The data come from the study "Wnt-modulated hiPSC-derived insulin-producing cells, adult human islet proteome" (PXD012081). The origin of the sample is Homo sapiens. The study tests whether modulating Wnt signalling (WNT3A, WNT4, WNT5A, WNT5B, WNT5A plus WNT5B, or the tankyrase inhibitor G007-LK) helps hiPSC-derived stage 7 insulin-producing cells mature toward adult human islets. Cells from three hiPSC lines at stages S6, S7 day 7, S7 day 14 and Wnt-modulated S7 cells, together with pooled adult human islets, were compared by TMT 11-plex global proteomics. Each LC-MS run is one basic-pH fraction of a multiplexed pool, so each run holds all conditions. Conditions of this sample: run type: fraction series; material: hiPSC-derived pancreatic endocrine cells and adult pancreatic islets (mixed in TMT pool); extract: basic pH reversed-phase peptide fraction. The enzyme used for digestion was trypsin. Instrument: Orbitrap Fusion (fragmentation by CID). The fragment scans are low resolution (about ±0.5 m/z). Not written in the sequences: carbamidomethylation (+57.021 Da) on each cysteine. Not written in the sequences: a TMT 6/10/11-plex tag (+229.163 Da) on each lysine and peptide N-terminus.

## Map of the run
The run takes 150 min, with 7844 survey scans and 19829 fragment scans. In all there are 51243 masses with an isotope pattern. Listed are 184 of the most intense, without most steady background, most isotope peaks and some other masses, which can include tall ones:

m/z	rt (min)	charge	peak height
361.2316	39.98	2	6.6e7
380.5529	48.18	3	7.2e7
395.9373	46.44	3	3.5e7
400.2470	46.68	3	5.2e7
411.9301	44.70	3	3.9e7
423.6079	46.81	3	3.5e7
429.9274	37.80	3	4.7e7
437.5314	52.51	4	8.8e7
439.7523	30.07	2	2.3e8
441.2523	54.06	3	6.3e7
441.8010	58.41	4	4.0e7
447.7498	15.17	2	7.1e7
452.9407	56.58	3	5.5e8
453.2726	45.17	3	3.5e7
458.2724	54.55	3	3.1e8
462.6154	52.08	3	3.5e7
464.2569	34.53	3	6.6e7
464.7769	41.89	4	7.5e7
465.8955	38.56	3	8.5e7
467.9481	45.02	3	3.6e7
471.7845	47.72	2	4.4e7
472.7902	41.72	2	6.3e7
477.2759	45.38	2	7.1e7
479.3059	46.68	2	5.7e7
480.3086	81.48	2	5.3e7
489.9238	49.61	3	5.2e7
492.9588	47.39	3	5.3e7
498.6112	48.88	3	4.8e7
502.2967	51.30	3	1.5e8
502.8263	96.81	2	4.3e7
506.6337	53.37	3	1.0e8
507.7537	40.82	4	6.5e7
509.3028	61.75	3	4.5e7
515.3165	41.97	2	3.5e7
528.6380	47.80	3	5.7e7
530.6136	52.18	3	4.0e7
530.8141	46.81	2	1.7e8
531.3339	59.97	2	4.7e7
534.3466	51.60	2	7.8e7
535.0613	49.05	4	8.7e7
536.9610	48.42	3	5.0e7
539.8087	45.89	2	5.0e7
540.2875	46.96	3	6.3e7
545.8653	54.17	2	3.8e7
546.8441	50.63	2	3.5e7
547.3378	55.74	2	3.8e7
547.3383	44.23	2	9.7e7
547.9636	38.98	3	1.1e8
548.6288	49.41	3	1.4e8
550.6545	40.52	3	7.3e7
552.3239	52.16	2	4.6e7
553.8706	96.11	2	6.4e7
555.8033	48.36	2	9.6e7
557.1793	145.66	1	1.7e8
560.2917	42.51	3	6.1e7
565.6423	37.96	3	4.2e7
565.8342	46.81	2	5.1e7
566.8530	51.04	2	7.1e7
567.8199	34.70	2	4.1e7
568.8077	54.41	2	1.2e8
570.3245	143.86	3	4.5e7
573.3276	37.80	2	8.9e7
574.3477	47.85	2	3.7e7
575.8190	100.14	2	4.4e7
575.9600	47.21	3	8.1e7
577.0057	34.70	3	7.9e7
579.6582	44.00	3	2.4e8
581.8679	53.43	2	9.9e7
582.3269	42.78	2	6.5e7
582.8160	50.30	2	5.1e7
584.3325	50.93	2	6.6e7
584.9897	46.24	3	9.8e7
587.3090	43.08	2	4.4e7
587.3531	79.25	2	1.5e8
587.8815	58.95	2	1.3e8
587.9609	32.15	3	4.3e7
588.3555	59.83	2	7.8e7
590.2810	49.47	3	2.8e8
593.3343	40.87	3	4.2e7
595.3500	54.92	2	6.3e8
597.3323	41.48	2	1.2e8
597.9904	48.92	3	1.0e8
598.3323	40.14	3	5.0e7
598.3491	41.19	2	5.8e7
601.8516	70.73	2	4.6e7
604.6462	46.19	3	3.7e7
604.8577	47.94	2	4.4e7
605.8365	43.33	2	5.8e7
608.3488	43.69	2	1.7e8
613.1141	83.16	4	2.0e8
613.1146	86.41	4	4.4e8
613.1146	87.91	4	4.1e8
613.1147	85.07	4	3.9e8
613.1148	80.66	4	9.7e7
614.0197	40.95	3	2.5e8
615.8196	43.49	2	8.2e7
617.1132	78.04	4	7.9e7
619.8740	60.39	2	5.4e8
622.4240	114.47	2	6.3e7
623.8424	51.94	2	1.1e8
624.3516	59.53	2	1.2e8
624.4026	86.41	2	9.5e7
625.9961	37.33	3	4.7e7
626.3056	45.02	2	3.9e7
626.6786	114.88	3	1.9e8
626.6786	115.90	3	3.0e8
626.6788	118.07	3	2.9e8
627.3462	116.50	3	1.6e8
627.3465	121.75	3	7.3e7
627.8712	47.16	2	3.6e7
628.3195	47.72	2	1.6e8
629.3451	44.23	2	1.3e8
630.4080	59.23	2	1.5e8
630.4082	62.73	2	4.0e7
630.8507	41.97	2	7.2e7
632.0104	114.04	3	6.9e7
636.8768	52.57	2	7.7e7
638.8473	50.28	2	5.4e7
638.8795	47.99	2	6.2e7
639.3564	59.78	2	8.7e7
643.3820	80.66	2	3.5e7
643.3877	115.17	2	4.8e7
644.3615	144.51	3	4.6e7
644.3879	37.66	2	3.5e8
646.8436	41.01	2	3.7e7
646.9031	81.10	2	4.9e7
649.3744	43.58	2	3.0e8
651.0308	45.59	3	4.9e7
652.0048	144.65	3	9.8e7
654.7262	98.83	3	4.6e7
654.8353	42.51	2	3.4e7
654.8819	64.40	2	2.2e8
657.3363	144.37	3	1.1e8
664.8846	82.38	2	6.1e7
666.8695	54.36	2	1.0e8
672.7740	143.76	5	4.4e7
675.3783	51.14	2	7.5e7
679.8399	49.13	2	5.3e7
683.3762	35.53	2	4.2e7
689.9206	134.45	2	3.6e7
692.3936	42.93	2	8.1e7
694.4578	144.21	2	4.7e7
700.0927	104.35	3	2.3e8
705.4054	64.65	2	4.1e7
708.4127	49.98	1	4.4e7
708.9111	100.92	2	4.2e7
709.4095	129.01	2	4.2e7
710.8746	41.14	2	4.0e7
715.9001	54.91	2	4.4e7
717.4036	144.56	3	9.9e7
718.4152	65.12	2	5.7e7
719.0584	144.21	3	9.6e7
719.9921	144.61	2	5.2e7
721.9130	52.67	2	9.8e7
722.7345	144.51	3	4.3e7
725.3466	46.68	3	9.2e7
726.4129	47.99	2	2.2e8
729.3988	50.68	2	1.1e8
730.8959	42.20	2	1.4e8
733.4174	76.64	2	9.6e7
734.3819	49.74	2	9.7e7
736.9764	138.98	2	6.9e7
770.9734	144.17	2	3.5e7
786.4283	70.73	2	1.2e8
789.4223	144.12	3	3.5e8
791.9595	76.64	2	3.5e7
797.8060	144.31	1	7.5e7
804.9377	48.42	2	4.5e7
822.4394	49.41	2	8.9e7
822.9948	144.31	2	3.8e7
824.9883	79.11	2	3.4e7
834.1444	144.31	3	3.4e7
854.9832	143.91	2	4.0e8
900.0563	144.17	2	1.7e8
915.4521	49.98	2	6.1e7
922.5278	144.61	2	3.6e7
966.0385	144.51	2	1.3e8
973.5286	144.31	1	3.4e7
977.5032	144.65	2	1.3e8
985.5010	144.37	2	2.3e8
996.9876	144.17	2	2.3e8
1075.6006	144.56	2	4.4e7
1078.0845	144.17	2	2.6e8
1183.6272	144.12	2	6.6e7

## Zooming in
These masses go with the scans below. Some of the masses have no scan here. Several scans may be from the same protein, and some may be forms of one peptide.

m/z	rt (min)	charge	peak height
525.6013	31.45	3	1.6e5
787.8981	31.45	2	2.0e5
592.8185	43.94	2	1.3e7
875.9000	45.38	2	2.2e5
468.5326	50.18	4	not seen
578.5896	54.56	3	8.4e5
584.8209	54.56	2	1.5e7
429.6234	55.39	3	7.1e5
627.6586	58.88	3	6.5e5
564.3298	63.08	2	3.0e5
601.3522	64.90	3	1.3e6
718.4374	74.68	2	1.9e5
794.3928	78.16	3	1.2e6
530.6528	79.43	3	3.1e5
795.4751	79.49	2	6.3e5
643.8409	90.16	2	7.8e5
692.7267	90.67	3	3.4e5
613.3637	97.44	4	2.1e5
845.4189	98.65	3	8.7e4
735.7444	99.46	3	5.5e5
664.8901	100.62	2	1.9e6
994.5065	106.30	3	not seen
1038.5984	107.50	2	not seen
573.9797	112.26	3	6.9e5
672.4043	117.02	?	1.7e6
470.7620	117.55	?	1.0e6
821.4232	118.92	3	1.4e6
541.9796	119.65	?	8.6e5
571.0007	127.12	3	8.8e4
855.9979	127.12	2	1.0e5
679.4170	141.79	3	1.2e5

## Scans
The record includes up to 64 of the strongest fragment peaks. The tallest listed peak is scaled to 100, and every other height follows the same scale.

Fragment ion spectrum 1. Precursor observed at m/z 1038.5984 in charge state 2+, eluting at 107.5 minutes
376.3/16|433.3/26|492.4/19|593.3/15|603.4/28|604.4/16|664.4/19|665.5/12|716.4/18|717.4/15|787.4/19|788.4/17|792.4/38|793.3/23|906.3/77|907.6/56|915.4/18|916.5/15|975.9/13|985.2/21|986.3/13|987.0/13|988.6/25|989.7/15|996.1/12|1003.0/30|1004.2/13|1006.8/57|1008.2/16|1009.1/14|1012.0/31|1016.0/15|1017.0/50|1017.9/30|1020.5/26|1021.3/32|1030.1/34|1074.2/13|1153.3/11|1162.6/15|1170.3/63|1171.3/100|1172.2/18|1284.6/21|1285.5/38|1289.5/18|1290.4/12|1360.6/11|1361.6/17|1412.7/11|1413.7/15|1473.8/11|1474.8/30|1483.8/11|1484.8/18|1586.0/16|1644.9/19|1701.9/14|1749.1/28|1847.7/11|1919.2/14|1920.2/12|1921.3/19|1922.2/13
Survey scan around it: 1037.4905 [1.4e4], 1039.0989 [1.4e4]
Annotation: 376.3 [y1], 433.3 [y2], 492.4 [b2], 593.3 [b3], 603.4 [y4], 664.4 [b4], 716.4 [y5], 787.4 [y6], 792.4 [b5], 793.3 [b5+i], 906.3 [b6], 915.4 [y7], 1170.3 [y10], 1284.6 [y11], 1289.5 [b10], 1290.4 [b10+i], 1360.6 [b11], 1412.7 [y12], 1473.8 [b12], 1483.8 [y13]
Top hit: VYTAQNPSAQALGLGK (confident, 99%)
Protein: Tissue-type plasminogen activator (PLAT, P00750)

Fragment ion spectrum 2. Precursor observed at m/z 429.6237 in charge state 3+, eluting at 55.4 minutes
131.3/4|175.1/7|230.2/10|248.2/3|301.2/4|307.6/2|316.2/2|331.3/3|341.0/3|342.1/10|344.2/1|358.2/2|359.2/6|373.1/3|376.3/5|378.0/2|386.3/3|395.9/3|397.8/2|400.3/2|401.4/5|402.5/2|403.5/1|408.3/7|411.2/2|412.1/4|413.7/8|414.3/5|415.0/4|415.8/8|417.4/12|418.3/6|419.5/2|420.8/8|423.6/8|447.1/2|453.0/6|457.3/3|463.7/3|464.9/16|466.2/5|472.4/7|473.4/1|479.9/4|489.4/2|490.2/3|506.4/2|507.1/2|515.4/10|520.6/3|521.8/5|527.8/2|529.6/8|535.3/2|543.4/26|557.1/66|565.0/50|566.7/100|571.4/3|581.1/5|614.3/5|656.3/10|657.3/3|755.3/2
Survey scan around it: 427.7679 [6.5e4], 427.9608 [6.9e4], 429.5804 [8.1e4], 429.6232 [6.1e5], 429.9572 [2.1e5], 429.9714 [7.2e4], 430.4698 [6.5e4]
Annotation: 175.1 [y1], 331.3 [a1], 359.2 [b1], 408.3 [y5(2+)], 423.6 [prec-H2O(3+)], 464.9 [y6(2+)], 472.4 [b2], 473.4 [b2+i], 515.4 [y2-NH3 or a3], 543.4 [b3], 557.1 [b6(2+)], 656.3 [b4], 657.3 [b4+i]
Top hit: ELALVKR (probable, 95%); alternatively ELGLIRK (unlikely, 5%)
Another sequence also explains some of the peaks.
Protein: Cation-dependent mannose-6-phosphate receptor (M6PR, P20645)

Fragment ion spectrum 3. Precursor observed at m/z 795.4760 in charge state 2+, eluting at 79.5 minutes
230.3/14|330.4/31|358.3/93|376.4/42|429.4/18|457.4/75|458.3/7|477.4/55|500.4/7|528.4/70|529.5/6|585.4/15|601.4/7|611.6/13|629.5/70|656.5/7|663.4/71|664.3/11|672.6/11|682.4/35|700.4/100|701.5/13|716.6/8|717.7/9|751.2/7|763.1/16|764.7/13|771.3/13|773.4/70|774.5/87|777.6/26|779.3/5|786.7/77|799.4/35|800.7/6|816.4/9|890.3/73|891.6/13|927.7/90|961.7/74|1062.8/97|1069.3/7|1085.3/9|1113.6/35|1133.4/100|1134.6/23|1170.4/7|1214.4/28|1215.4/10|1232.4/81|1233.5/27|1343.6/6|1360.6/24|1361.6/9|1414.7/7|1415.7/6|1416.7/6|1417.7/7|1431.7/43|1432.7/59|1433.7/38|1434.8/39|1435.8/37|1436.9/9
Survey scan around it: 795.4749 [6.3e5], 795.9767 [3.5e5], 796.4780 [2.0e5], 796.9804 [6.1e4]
Annotation: 330.4 [a1], 358.3 [b1], 376.4 [y1], 429.4 [a2], 457.4 [b2], 458.3 [b2+i], 477.4 [y2], 500.4 [a3], 528.4 [b3], 529.5 [b3+i], 601.4 [a4], 611.6 [b4-H2O], 629.5 [b4], 663.4 [y3], 664.3 [y3+i], 682.4 [b5-H2O], 700.4 [b5], 701.5 [b5+i], 786.7 [prec-H2O(2+)], 799.4 [b6], 890.3 [y5], 927.7 [b7], 961.7 [y6], 1062.8 [y7], 1113.6 [b8]
Top hit: QVATAVQWTK (confident, 99%)
Protein: Integrin alpha-5 (ITGA5, P08648)

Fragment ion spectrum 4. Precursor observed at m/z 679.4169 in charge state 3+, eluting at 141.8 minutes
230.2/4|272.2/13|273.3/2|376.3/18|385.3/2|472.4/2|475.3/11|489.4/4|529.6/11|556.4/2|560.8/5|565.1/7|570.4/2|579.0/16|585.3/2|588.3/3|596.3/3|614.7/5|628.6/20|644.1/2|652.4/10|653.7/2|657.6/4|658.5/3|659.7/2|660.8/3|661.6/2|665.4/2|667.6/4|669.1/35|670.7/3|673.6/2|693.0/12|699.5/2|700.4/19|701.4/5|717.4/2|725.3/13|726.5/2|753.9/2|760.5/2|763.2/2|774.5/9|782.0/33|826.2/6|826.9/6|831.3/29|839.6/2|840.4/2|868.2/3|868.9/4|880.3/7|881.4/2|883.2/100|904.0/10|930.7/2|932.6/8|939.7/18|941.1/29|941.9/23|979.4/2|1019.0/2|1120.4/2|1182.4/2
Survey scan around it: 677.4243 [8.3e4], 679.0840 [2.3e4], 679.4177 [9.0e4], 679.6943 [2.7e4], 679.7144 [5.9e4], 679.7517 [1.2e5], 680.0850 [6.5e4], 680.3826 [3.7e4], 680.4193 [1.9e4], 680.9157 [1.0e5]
Annotation: 376.3 [y1], 489.4 [y2], 529.6 [b6(2+)], 579.0 [b7(2+)], 628.6 [b8(2+)], 652.4 [y3], 669.1 [y7(2+)], 693.0 [b9(2+)], 700.4 [b5], 701.4 [b5+i], 831.3 [b11(2+) or y10-H2O(2+)], 979.4 [y6]
Top hit: AGNLDKVVEYLK (confident, 99%)
Protein: Ankyrin-2 (ANK2, Q01484)

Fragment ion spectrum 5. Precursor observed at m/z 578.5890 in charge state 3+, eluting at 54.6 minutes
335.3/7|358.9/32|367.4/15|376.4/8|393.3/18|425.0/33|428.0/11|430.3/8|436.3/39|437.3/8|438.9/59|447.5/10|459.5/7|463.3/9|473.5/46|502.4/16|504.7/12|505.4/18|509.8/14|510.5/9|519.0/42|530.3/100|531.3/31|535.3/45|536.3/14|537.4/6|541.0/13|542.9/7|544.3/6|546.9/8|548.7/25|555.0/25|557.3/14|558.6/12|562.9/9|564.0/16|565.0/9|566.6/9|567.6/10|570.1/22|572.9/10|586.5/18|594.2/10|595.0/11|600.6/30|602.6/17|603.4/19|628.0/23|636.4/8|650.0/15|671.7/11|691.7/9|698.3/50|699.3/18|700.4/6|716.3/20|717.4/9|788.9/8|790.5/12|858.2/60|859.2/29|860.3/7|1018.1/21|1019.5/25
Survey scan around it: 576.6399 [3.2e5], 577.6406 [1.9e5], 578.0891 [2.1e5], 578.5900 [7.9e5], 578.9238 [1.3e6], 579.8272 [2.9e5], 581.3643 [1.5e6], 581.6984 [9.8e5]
Annotation: 335.3 [y2], 358.9 [b3(2+)], 393.3 [b1], 436.3 [y3], 437.3 [y3+i], 438.9 [b4(2+)], 502.4 [a2], 509.8 [y7(2+) or b5-H2O(2+)], 519.0 [b5(2+)], 530.3 [b2], 531.3 [b2+i], 535.3 [y4], 536.3 [y4+i], 572.9 [prec-H2O(3+)], 600.6 [b6(2+)], 602.6 [y8(2+)], 650.0 [b7(2+)], 671.7 [y9(2+)], 698.3 [y5], 699.3 [y5+i], 716.3 [b3], 717.4 [b3+i], 858.2 [y6], 859.2 [y6+i]
Top hit: YHWCCYVTCR (confident, 99%)
Protein: Protein Wnt-11 (WNT11, O96014)

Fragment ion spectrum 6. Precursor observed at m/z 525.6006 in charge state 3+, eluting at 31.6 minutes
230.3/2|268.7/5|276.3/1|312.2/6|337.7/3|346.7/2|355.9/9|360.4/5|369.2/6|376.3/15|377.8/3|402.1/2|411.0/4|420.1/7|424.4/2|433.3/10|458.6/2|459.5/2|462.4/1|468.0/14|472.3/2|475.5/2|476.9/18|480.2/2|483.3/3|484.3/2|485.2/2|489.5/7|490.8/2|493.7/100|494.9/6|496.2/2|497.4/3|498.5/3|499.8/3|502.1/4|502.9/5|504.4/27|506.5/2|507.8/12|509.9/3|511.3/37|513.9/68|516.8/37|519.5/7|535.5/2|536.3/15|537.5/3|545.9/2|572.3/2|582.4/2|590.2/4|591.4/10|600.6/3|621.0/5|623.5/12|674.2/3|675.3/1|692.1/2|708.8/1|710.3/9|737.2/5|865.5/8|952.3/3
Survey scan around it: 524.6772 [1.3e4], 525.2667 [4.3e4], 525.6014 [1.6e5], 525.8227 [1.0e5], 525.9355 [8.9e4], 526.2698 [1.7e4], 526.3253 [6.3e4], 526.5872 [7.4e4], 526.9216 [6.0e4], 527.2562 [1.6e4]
Annotation: 268.7 [y2(2+)], 312.2 [y3(2+)], 355.9 [y4(2+)], 369.2 [b5(2+)], 376.3 [y1], 433.3 [b6(2+)], 468.0 [b7-H2O(2+)], 476.9 [b7(2+)], 493.7 [y6(2+)], 511.3 [b8-H2O(2+)], 536.3 [y2], 572.3 [b4-H2O], 590.2 [b4], 591.4 [b9-H2O(2+)], 623.5 [y3], 710.3 [y4], 865.5 [b6]
Top hit: SGESFQSSCK (confident, 99%)
Protein: CCN family member 2 (CCN2, P29279)

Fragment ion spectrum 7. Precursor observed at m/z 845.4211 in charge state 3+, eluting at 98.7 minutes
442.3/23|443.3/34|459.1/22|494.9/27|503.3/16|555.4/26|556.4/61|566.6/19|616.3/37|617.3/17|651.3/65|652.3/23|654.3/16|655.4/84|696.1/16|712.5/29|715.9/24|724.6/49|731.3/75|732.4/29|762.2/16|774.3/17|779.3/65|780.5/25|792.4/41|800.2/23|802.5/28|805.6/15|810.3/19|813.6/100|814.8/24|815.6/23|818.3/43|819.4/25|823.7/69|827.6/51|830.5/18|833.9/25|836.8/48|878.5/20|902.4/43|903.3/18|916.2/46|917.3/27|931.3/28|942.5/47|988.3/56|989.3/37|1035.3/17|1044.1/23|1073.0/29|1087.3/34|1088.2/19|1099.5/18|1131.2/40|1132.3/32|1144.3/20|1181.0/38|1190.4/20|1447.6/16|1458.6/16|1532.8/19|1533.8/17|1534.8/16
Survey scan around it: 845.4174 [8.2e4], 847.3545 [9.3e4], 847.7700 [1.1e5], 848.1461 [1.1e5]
Annotation: 503.3 [b2], 616.3 [b3], 617.3 [b3+i], 651.3 [y5], 652.3 [y5+i], 696.1 [y11(2+)], 724.6 [y12(2+)], 731.3 [b4], 732.4 [b4+i], 762.2 [y6-NH3], 774.3 [y13(2+)], 779.3 [y6], 780.5 [y6+i], 802.5 [y14(2+)], 810.3 [b13(2+)], 818.3 [b5], 819.4 [b5+i], 878.5 [b14(2+)], 902.4 [y16(2+)], 916.2 [y7], 917.3 [y7+i], 931.3 [b6], 942.5 [b15(2+)], 988.3 [b7], 989.3 [b7+i], 1035.3 [b17(2+)], 1073.0 [y19(2+)], 1087.3 [b8], 1088.2 [b8+i], 1099.5 [b18(2+)], 1131.2 [y9], 1132.3 [y9+i], 1144.3 [b9], 1181.0 [b19(2+)], 1447.6 [y12]
Top hit: CLIDSLGVGCVSQHQGQQYR (confident, 99%)
Protein: Chondroitin sulfate glucuronyltransferase (CHPF2, Q9P2E5)

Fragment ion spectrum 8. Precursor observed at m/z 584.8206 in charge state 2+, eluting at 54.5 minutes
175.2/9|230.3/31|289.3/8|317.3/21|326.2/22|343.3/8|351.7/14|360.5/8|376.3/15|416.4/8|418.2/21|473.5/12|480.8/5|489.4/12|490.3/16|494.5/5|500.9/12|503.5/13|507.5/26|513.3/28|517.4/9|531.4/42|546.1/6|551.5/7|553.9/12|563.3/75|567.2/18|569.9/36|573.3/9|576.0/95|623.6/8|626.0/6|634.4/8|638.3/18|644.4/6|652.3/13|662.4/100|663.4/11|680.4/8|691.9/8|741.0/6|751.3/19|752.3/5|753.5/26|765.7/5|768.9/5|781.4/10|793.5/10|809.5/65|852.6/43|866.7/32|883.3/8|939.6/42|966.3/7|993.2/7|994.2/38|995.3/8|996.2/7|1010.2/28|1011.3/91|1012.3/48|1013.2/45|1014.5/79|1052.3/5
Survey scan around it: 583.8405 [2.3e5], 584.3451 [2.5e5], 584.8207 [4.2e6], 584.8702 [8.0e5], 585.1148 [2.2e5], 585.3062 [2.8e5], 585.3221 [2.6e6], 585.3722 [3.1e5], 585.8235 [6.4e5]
Annotation: 175.2 [y1], 289.3 [a1], 317.3 [b1], 343.3 [y3-NH3], 360.5 [y3], 376.3 [y6(2+)], 418.2 [b2], 490.3 [y4-NH3], 503.5 [a3], 507.5 [y4], 513.3 [b3-H2O], 531.4 [b3], 576.0 [prec-H2O(2+)], 638.3 [y5], 644.4 [b4-H2O], 662.4 [b4], 663.4 [b4+i], 751.3 [y6], 752.3 [y6+i], 809.5 [b5], 852.6 [y7], 866.7 [b6]
Top hit: STLMFGQR (confident, 99%)
Protein: Kinesin heavy chain isoform 5C (KIF5C, O60282) (or a close relative)

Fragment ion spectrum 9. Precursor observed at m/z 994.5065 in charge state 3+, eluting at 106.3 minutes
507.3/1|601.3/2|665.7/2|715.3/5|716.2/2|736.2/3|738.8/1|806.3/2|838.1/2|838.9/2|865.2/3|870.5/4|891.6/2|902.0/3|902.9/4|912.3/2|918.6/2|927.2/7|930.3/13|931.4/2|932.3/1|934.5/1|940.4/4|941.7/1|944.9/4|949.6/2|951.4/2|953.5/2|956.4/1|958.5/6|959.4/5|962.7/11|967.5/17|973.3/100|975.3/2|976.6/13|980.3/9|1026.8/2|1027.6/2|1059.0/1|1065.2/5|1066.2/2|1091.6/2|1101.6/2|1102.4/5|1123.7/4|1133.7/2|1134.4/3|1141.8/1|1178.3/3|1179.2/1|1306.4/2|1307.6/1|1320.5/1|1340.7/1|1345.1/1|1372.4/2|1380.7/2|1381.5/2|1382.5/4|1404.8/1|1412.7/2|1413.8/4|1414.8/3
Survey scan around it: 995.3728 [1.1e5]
Annotation: 715.3 [b4], 716.2 [b4+i], 736.2 [y6], 865.2 [y7], 1065.2 [y9], 1066.2 [y9+i], 1123.7 [b15(2+)], 1178.3 [y10], 1179.2 [y10+i]
Top hit: LQEDKEQM[Oxidation]AQQLAEETQGFQR (confident, 99%)
Protein: Plectin (PLEC, Q15149)

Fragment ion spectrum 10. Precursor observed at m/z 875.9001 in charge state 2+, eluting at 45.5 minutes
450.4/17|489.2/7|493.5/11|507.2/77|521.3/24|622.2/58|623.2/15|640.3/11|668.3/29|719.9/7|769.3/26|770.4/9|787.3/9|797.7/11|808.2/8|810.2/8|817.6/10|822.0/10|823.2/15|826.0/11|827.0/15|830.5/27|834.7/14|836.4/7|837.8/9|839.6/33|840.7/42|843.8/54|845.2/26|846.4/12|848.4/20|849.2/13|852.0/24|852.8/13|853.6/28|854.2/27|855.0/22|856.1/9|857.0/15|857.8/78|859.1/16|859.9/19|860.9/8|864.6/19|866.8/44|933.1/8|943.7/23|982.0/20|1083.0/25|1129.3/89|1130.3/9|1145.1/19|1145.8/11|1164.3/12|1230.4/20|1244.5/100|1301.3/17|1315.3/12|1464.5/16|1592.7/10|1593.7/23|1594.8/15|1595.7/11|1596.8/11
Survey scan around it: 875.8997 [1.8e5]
Annotation: 489.2 [y4-H2O], 507.2 [y4], 521.3 [b3], 622.2 [y5], 623.2 [y5+i], 640.3 [a4], 668.3 [b4], 769.3 [b5], 770.4 [b5+i], 866.8 [prec-H2O(2+)], 1129.3 [b9], 1130.3 [b9+i], 1230.4 [y11], 1244.5 [b10], 1464.5 [y13]
Top hit: GYAFTTGSDDATCR (confident, 99%)
Protein: Guanine nucleotide-binding protein G(I)/G(S)/G(T) subunit beta-2 (GNB2, P62879)

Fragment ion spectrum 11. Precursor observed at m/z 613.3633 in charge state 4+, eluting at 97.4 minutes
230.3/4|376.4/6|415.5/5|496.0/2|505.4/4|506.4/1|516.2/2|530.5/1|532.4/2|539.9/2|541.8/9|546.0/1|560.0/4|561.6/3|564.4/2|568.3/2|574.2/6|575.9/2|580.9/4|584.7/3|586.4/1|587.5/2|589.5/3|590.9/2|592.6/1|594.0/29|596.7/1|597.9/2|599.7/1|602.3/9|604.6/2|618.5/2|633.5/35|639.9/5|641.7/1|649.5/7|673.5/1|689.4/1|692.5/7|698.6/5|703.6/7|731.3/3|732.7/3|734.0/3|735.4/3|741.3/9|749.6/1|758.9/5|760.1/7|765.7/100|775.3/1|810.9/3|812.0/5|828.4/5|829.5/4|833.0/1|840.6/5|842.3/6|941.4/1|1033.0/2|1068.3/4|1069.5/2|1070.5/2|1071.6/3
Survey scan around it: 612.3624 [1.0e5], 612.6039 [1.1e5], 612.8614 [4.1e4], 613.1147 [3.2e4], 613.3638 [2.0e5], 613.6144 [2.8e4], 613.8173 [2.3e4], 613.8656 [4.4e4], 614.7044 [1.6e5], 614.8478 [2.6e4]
Annotation: 376.4 [y1], 505.4 [y2], 506.4 [y2+i], 618.5 [y3], 1033.0 [y16(2+)], 1071.6 [b7]
Top hit: RTPDMIQQPRAPLVLEK (unlikely, 35%); alternatively LKECCDKPLLEK isolated at M+1 (unlikely, 10%); alternatively anything else (possible, 55%)
Another sequence also explains some of the peaks.
Protein: Tudor domain-containing protein 10 (TDRD10, Q5VZ19), if the peptide is right

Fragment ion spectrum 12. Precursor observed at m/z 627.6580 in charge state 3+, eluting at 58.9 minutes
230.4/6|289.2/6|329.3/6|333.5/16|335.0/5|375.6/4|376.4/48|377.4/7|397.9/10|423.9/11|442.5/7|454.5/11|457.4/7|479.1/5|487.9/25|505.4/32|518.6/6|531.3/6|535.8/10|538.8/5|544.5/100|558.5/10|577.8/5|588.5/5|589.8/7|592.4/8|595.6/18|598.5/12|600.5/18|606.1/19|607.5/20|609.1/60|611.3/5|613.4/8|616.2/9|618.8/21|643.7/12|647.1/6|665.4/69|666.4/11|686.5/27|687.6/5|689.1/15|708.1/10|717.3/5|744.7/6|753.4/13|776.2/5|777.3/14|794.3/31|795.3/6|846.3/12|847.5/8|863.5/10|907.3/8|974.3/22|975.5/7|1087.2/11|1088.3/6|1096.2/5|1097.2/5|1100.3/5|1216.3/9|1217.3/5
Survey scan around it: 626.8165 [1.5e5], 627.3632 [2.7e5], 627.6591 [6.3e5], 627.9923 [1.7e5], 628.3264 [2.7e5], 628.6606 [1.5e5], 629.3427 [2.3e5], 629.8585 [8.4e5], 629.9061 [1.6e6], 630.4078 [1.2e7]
Annotation: 376.4 [y1], 377.4 [y1+i], 397.9 [y4(2+)], 423.9 [b5(2+)], 454.5 [y5(2+)], 457.4 [b2], 487.9 [b6(2+)], 505.4 [y2], 544.5 [b7(2+)], 558.5 [b3], 598.5 [y7(2+)], 609.1 [b8(2+)], 665.4 [y3], 666.4 [y3+i], 686.5 [b4], 687.6 [b4+i], 689.1 [b9(2+)], 753.4 [b10(2+)], 777.3 [y4-NH3], 794.3 [y4], 795.3 [y4+i], 846.3 [b5], 847.5 [b5+i], 907.3 [y5], 974.3 [b6], 1216.3 [b8], 1217.3 [b8+i]
Top hit: NLTQCQLECEK (confident, 99%)
Protein: Progesterone-induced-blocking factor 1 (PIBF1, Q8WXW3)

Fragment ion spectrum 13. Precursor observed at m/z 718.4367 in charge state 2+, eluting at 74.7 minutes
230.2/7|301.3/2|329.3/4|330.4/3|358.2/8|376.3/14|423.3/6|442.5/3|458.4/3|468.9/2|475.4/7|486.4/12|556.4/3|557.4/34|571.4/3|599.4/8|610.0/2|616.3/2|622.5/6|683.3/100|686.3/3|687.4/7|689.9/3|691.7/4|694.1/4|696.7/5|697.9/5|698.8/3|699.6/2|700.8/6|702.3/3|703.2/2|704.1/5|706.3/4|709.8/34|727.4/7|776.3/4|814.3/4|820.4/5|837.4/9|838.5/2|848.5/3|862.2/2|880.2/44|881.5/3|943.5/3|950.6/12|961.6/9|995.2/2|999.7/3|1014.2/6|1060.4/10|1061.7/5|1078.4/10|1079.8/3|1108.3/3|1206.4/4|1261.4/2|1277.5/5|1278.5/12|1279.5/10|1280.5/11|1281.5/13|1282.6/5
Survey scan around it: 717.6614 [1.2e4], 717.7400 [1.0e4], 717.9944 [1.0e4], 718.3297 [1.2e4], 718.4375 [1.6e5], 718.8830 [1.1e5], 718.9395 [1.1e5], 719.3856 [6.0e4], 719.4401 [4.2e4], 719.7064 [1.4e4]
Annotation: 358.2 [b1], 376.3 [y1], 475.4 [y2], 486.4 [b2], 571.4 [a3], 599.4 [b3], 622.5 [y3], 709.8 [prec-H2O(2+)], 727.4 [b4], 814.3 [b5], 820.4 [y5-NH3], 837.4 [y5], 838.5 [y5+i], 943.5 [b6-H2O], 950.6 [y6], 961.6 [b6], 1061.7 [y7-NH3], 1078.4 [y7]
Top hit: QQLQSFVK (confident, 99%)
Protein: Arf-GAP with coiled-coil, ANK repeat and PH domain-containing protein 3 (ACAP3, Q96P50)

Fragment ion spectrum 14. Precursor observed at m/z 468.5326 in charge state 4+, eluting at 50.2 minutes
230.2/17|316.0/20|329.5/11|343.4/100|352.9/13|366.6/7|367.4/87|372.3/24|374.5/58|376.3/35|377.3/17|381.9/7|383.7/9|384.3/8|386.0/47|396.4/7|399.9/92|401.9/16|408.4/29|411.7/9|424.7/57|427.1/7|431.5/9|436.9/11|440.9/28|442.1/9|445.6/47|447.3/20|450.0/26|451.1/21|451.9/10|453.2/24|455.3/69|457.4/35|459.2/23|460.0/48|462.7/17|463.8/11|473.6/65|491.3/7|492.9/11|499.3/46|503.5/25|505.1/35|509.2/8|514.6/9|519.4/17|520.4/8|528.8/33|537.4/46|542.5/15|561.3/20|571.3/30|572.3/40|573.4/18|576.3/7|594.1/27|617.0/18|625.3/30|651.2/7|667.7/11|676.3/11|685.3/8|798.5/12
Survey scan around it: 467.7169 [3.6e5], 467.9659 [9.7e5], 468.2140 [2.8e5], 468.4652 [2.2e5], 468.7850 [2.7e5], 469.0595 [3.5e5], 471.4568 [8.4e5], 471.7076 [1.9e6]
Annotation: 343.4 [b4(2+)], 367.4 [y2(2+)], 376.3 [y1], 399.9 [b5(2+)], 499.3 [b9(3+)], 537.4 [y5(2+)], 571.3 [b3], 594.1 [y6(2+)], 651.2 [y7(2+)], 685.3 [b4], 798.5 [b5]
Top hit: GHFNIQPN[Deamidated]KK (probable, 95%)
Protein: NADH-cytochrome b5 reductase 1 (CYB5R1, Q9UHQ9)

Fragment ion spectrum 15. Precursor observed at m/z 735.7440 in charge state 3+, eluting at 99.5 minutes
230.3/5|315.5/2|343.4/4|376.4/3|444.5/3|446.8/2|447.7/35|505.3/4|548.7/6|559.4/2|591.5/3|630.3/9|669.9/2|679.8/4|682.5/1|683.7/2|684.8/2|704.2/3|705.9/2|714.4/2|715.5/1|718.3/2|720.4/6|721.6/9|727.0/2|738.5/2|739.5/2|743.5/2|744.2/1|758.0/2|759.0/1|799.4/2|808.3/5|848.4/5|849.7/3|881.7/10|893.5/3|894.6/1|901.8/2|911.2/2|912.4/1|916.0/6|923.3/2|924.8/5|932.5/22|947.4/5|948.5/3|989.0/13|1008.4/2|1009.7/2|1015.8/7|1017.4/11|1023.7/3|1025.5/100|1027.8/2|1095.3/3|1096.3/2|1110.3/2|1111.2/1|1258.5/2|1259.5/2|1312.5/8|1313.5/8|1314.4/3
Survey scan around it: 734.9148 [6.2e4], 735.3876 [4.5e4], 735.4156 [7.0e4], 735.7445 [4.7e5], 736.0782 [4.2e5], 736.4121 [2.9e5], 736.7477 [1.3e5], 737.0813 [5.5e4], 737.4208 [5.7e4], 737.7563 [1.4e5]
Annotation: 343.4 [b1], 376.4 [y1], 444.5 [b2], 447.7 [y3(2+) or y7-H2O(3+)], 591.5 [b3], 630.3 [y6(2+)], 720.4 [b4], 743.5 [y8(2+)], 848.4 [b5], 881.7 [y10(2+)], 893.5 [y3], 894.6 [y3+i], 932.5 [y11(2+)], 947.4 [b6], 948.5 [b6+i], 1312.5 [b9]
Top hit: LTFEQVYSDCKK (confident, 99%)
Protein: Prominin-1 (PROM1, O43490)

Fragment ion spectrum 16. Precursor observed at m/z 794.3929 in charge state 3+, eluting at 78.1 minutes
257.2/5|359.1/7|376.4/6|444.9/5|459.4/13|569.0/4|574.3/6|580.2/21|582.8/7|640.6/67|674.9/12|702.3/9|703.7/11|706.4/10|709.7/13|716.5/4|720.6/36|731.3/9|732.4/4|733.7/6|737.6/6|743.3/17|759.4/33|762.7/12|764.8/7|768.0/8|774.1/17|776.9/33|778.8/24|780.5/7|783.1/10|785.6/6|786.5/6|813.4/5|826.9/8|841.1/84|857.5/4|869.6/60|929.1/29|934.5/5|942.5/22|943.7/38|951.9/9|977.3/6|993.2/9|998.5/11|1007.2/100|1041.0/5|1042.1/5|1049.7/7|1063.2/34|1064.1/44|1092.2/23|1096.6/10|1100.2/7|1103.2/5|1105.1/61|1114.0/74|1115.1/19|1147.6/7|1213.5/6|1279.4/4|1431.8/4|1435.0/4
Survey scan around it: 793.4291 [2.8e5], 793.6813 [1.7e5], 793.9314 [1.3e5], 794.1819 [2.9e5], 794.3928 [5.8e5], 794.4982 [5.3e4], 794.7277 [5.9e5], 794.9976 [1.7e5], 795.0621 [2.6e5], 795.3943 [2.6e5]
Annotation: no assignments
Top hit: unknown

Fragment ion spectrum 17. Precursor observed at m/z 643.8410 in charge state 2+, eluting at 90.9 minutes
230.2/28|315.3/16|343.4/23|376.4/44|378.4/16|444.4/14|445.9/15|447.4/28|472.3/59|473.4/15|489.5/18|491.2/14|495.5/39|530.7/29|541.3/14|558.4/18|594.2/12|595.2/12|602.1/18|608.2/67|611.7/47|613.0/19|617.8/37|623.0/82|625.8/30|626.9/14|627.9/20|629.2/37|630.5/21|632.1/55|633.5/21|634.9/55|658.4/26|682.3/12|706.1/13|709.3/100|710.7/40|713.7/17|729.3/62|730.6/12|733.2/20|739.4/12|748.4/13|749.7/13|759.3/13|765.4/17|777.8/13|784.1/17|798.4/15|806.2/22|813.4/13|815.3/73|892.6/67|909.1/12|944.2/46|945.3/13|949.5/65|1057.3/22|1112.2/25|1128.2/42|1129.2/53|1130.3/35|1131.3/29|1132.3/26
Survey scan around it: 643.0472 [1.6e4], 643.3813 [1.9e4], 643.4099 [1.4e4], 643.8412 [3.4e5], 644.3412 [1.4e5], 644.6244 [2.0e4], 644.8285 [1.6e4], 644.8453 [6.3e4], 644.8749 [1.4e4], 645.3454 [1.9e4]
Annotation: 315.3 [a1 or y5(2+)], 343.4 [b1], 444.4 [a2], 472.3 [b2], 473.4 [b2+i], 541.3 [y4-NH3], 558.4 [y4], 629.2 [y5], 634.9 [prec-H2O(2+)], 658.4 [b3], 729.3 [b4], 798.4 [y6-NH3], 815.3 [y6], 892.6 [b5], 944.2 [y7], 945.3 [y7+i], 949.5 [b6]
Top hit: LEWAYGYR (confident, 99%)
Protein: Echinoderm microtubule-associated protein-like 4 (EML4, Q9HC35)

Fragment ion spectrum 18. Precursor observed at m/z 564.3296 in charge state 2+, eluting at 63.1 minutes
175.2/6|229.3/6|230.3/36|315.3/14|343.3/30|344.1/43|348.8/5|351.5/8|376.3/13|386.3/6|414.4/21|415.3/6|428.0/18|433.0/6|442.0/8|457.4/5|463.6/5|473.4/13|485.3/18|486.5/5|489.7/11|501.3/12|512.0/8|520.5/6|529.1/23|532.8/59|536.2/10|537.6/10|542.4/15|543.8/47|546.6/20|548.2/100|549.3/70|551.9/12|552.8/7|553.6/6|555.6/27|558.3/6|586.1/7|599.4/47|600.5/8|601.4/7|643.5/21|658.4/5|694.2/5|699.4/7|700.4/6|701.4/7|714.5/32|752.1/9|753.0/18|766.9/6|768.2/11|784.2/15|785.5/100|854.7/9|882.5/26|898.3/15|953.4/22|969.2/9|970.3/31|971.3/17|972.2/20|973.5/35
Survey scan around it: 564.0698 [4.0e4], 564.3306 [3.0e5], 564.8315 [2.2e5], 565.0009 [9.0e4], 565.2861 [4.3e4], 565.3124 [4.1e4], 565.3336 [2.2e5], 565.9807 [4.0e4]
Annotation: 175.2 [y1], 229.3 [y2-NH3], 315.3 [a1], 343.3 [b1], 386.3 [a2], 414.4 [b2], 457.4 [a3], 485.3 [b3], 486.5 [b3+i], 542.4 [b4], 555.6 [prec-H2O(2+)], 599.4 [b5], 600.5 [b5+i], 643.5 [y6], 714.5 [y7], 785.5 [y8], 882.5 [b7]
Top hit: LAAGGPWAR (confident, 99%)
Protein: Delta-like protein 3 (DLL3, Q9NYJ7)

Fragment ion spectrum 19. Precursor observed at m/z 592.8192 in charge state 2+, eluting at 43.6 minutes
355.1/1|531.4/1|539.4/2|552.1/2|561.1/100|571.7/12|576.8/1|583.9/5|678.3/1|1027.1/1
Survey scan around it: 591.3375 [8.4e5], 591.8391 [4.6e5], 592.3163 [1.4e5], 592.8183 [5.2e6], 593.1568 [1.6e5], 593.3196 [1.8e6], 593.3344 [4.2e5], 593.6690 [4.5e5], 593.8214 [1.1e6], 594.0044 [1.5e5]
Annotation: 583.9 [prec-H2O(2+)], 678.3 [b4]
Top hit: STLM[Oxidation]FGQR (probable, 90%)
Protein: Kinesin heavy chain isoform 5C (KIF5C, O60282) (or a close relative)

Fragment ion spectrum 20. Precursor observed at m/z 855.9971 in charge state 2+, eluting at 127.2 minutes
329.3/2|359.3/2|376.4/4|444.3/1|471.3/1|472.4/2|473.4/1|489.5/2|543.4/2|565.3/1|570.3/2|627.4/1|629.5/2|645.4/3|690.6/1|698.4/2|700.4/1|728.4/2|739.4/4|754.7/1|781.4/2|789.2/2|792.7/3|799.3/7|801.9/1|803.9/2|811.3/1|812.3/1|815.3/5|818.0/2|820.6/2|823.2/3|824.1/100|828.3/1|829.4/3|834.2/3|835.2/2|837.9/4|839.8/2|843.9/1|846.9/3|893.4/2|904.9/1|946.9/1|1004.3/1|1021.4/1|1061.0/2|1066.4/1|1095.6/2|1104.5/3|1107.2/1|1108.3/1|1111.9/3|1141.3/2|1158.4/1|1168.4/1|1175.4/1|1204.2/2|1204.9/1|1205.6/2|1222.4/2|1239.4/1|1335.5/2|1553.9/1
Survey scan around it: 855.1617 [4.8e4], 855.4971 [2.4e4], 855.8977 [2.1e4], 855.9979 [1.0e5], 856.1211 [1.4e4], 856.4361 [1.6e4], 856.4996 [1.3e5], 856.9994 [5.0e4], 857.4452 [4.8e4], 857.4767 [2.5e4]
Annotation: 376.4 [y1], 489.5 [y2], 543.4 [b3], 645.4 [y4], 792.7 [y5], 846.9 [prec-H2O(2+)], 893.4 [y6]
Top hit: ELAM[Oxidation]QTFGVLK (probable, 90%)
Protein: ATP-dependent RNA helicase DDX18 (DDX18, Q9NVP1)

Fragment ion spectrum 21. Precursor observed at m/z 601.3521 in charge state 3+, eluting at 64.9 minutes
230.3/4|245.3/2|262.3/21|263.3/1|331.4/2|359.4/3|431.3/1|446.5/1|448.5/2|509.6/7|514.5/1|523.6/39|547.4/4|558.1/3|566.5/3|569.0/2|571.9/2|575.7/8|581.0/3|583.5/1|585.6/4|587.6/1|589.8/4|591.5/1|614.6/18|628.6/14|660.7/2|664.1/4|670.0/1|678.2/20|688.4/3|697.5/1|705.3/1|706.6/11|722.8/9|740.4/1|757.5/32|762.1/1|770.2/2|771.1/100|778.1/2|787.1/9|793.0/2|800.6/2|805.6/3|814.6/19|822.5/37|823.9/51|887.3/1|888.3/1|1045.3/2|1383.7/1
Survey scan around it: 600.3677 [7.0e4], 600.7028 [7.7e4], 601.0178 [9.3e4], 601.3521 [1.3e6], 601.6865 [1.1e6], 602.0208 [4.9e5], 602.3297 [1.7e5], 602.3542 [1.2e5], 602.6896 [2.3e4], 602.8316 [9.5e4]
Annotation: 262.3 [y2], 359.4 [b1], 448.5 [y4], 523.6 [b5(2+)], 558.1 [y8(2+)], 614.6 [y9(2+)], 628.6 [b7(2+)], 678.2 [b8(2+)], 688.4 [b4], 706.6 [b9(2+)], 722.8 [y11(2+)], 757.5 [y7], 771.1 [b10(2+)], 805.6 [b11-H2O(2+)], 814.6 [b11(2+)]
Top hit: ESELKPLVGESR (confident, 99%)
Protein: Intermembrane lipid transfer protein VPS13C (VPS13C, Q709C8)

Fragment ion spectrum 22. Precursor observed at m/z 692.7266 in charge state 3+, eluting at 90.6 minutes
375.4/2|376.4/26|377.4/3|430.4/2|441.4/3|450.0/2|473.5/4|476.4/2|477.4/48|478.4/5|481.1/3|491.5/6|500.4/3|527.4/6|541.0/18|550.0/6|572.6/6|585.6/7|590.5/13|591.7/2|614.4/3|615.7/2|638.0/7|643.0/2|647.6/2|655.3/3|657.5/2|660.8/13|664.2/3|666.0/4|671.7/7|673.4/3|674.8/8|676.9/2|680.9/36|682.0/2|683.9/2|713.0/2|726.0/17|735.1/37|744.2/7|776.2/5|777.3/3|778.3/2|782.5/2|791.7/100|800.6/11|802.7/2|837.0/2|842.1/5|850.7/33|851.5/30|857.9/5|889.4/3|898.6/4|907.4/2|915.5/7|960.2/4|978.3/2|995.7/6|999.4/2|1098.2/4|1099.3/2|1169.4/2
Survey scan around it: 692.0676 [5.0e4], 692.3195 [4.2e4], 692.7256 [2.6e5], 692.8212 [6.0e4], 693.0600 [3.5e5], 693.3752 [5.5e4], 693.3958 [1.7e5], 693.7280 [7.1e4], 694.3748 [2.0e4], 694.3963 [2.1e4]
Annotation: 376.4 [y1], 377.4 [y1+i], 430.4 [b2], 477.4 [y2], 478.4 [y2+i], 500.4 [b7(2+)], 527.4 [b3], 541.0 [b8-H2O(2+)], 572.6 [y3-H2O], 590.5 [y3], 735.1 [b12-H2O(2+)], 791.7 [b13-H2O(2+)], 800.6 [b13(2+)], 850.7 [b14(2+)], 898.6 [b6]
Top hit: SLPQNETVADTTLTK (confident, 99%)
Protein: Echinoderm microtubule-associated protein-like 4 (EML4, Q9HC35)

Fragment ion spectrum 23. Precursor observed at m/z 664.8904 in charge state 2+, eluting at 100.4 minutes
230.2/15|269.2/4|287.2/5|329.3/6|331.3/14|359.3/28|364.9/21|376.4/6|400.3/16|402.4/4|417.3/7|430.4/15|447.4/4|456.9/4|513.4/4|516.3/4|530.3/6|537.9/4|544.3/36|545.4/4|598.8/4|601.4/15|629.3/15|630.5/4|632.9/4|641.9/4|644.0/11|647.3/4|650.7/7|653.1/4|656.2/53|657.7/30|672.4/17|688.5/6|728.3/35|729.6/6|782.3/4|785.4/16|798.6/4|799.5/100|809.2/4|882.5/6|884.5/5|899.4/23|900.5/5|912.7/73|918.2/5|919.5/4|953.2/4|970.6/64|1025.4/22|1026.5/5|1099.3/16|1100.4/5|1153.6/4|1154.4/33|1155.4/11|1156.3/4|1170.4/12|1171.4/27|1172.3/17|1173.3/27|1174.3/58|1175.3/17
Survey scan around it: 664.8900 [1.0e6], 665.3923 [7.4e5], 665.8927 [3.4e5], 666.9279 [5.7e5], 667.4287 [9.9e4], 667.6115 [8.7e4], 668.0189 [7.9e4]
Annotation: 287.2 [y2-NH3], 331.3 [a1], 359.3 [b1], 400.3 [y3-NH3], 402.4 [a2], 417.3 [y3], 430.4 [b2], 513.4 [y4-NH3], 516.3 [a3], 530.3 [y4], 544.3 [b3], 545.4 [b3+i], 601.4 [y5], 629.3 [a4], 656.2 [prec-H2O(2+)], 657.7 [b4], 672.4 [y6], 728.3 [b5], 785.4 [y7], 799.5 [b6], 882.5 [y8-NH3], 884.5 [a7], 899.4 [y8], 900.5 [y8+i], 912.7 [b7], 970.6 [y9], 1025.4 [b8], 1026.5 [b8+i], 1154.4 [b9], 1155.4 [b9+i]
Top hit: EANLAAIIER (confident, 99%)
Protein: Stathmin-2 (STMN2, Q93045)

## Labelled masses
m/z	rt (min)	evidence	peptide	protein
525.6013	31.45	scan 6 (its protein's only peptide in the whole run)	SGESFQSSCK	CCN2 (rests on one peptide)
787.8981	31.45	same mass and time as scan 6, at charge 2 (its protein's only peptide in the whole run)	SGESFQSSCK	CCN2 (rests on one peptide)
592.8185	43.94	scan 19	STLM[Oxidation]FGQR	KIF5C (or a close relative)
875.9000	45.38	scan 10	GYAFTTGSDDATCR	GNB2
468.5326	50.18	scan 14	GHFNIQPN[Deamidated]KK	CYB5R1
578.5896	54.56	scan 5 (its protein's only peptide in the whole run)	YHWCCYVTCR	WNT11 (rests on one peptide)
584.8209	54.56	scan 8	STLMFGQR	KIF5C (or a close relative)
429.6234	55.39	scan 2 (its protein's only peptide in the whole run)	ELALVKR	M6PR (rests on one peptide)
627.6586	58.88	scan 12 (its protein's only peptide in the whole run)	NLTQCQLECEK	PIBF1 (rests on one peptide)
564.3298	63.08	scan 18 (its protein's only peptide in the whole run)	LAAGGPWAR	DLL3 (rests on one peptide)
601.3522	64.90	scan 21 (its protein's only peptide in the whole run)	ESELKPLVGESR	VPS13C (rests on one peptide)
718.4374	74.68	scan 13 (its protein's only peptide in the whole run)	QQLQSFVK	ACAP3 (rests on one peptide)
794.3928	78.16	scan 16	not assigned	-
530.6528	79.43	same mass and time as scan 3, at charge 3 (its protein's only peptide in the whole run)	QVATAVQWTK	ITGA5 (rests on one peptide)
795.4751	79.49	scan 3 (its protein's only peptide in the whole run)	QVATAVQWTK	ITGA5 (rests on one peptide)
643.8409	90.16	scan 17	LEWAYGYR	EML4
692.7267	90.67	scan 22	SLPQNETVADTTLTK	EML4
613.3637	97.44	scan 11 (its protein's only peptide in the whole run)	RTPDMIQQPRAPLVLEK (only a guess)	TDRD10, if the peptide is right (rests on one peptide)
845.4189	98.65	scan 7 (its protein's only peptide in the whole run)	CLIDSLGVGCVSQHQGQQYR	CHPF2 (rests on one peptide)
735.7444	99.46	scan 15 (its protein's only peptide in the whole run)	LTFEQVYSDCKK	PROM1 (rests on one peptide)
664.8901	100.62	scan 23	EANLAAIIER	STMN2
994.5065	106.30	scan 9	LQEDKEQM[Oxidation]AQQLAEETQGFQR	PLEC
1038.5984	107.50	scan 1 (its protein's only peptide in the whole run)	VYTAQNPSAQALGLGK	PLAT (rests on one peptide)
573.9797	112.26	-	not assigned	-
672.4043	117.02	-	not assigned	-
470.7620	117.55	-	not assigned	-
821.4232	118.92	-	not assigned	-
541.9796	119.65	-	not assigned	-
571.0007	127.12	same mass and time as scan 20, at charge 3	ELAM[Oxidation]QTFGVLK	DDX18
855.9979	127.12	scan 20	ELAM[Oxidation]QTFGVLK	DDX18
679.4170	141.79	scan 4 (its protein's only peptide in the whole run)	AGNLDKVVEYLK	ANK2 (rests on one peptide)

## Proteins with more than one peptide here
- Scans 17 and 22: 2 peptides of Echinoderm microtubule-associated protein-like 4 (EML4, Q9HC35). These scans cover residues 261-268 and 869-883 of its 981 residues.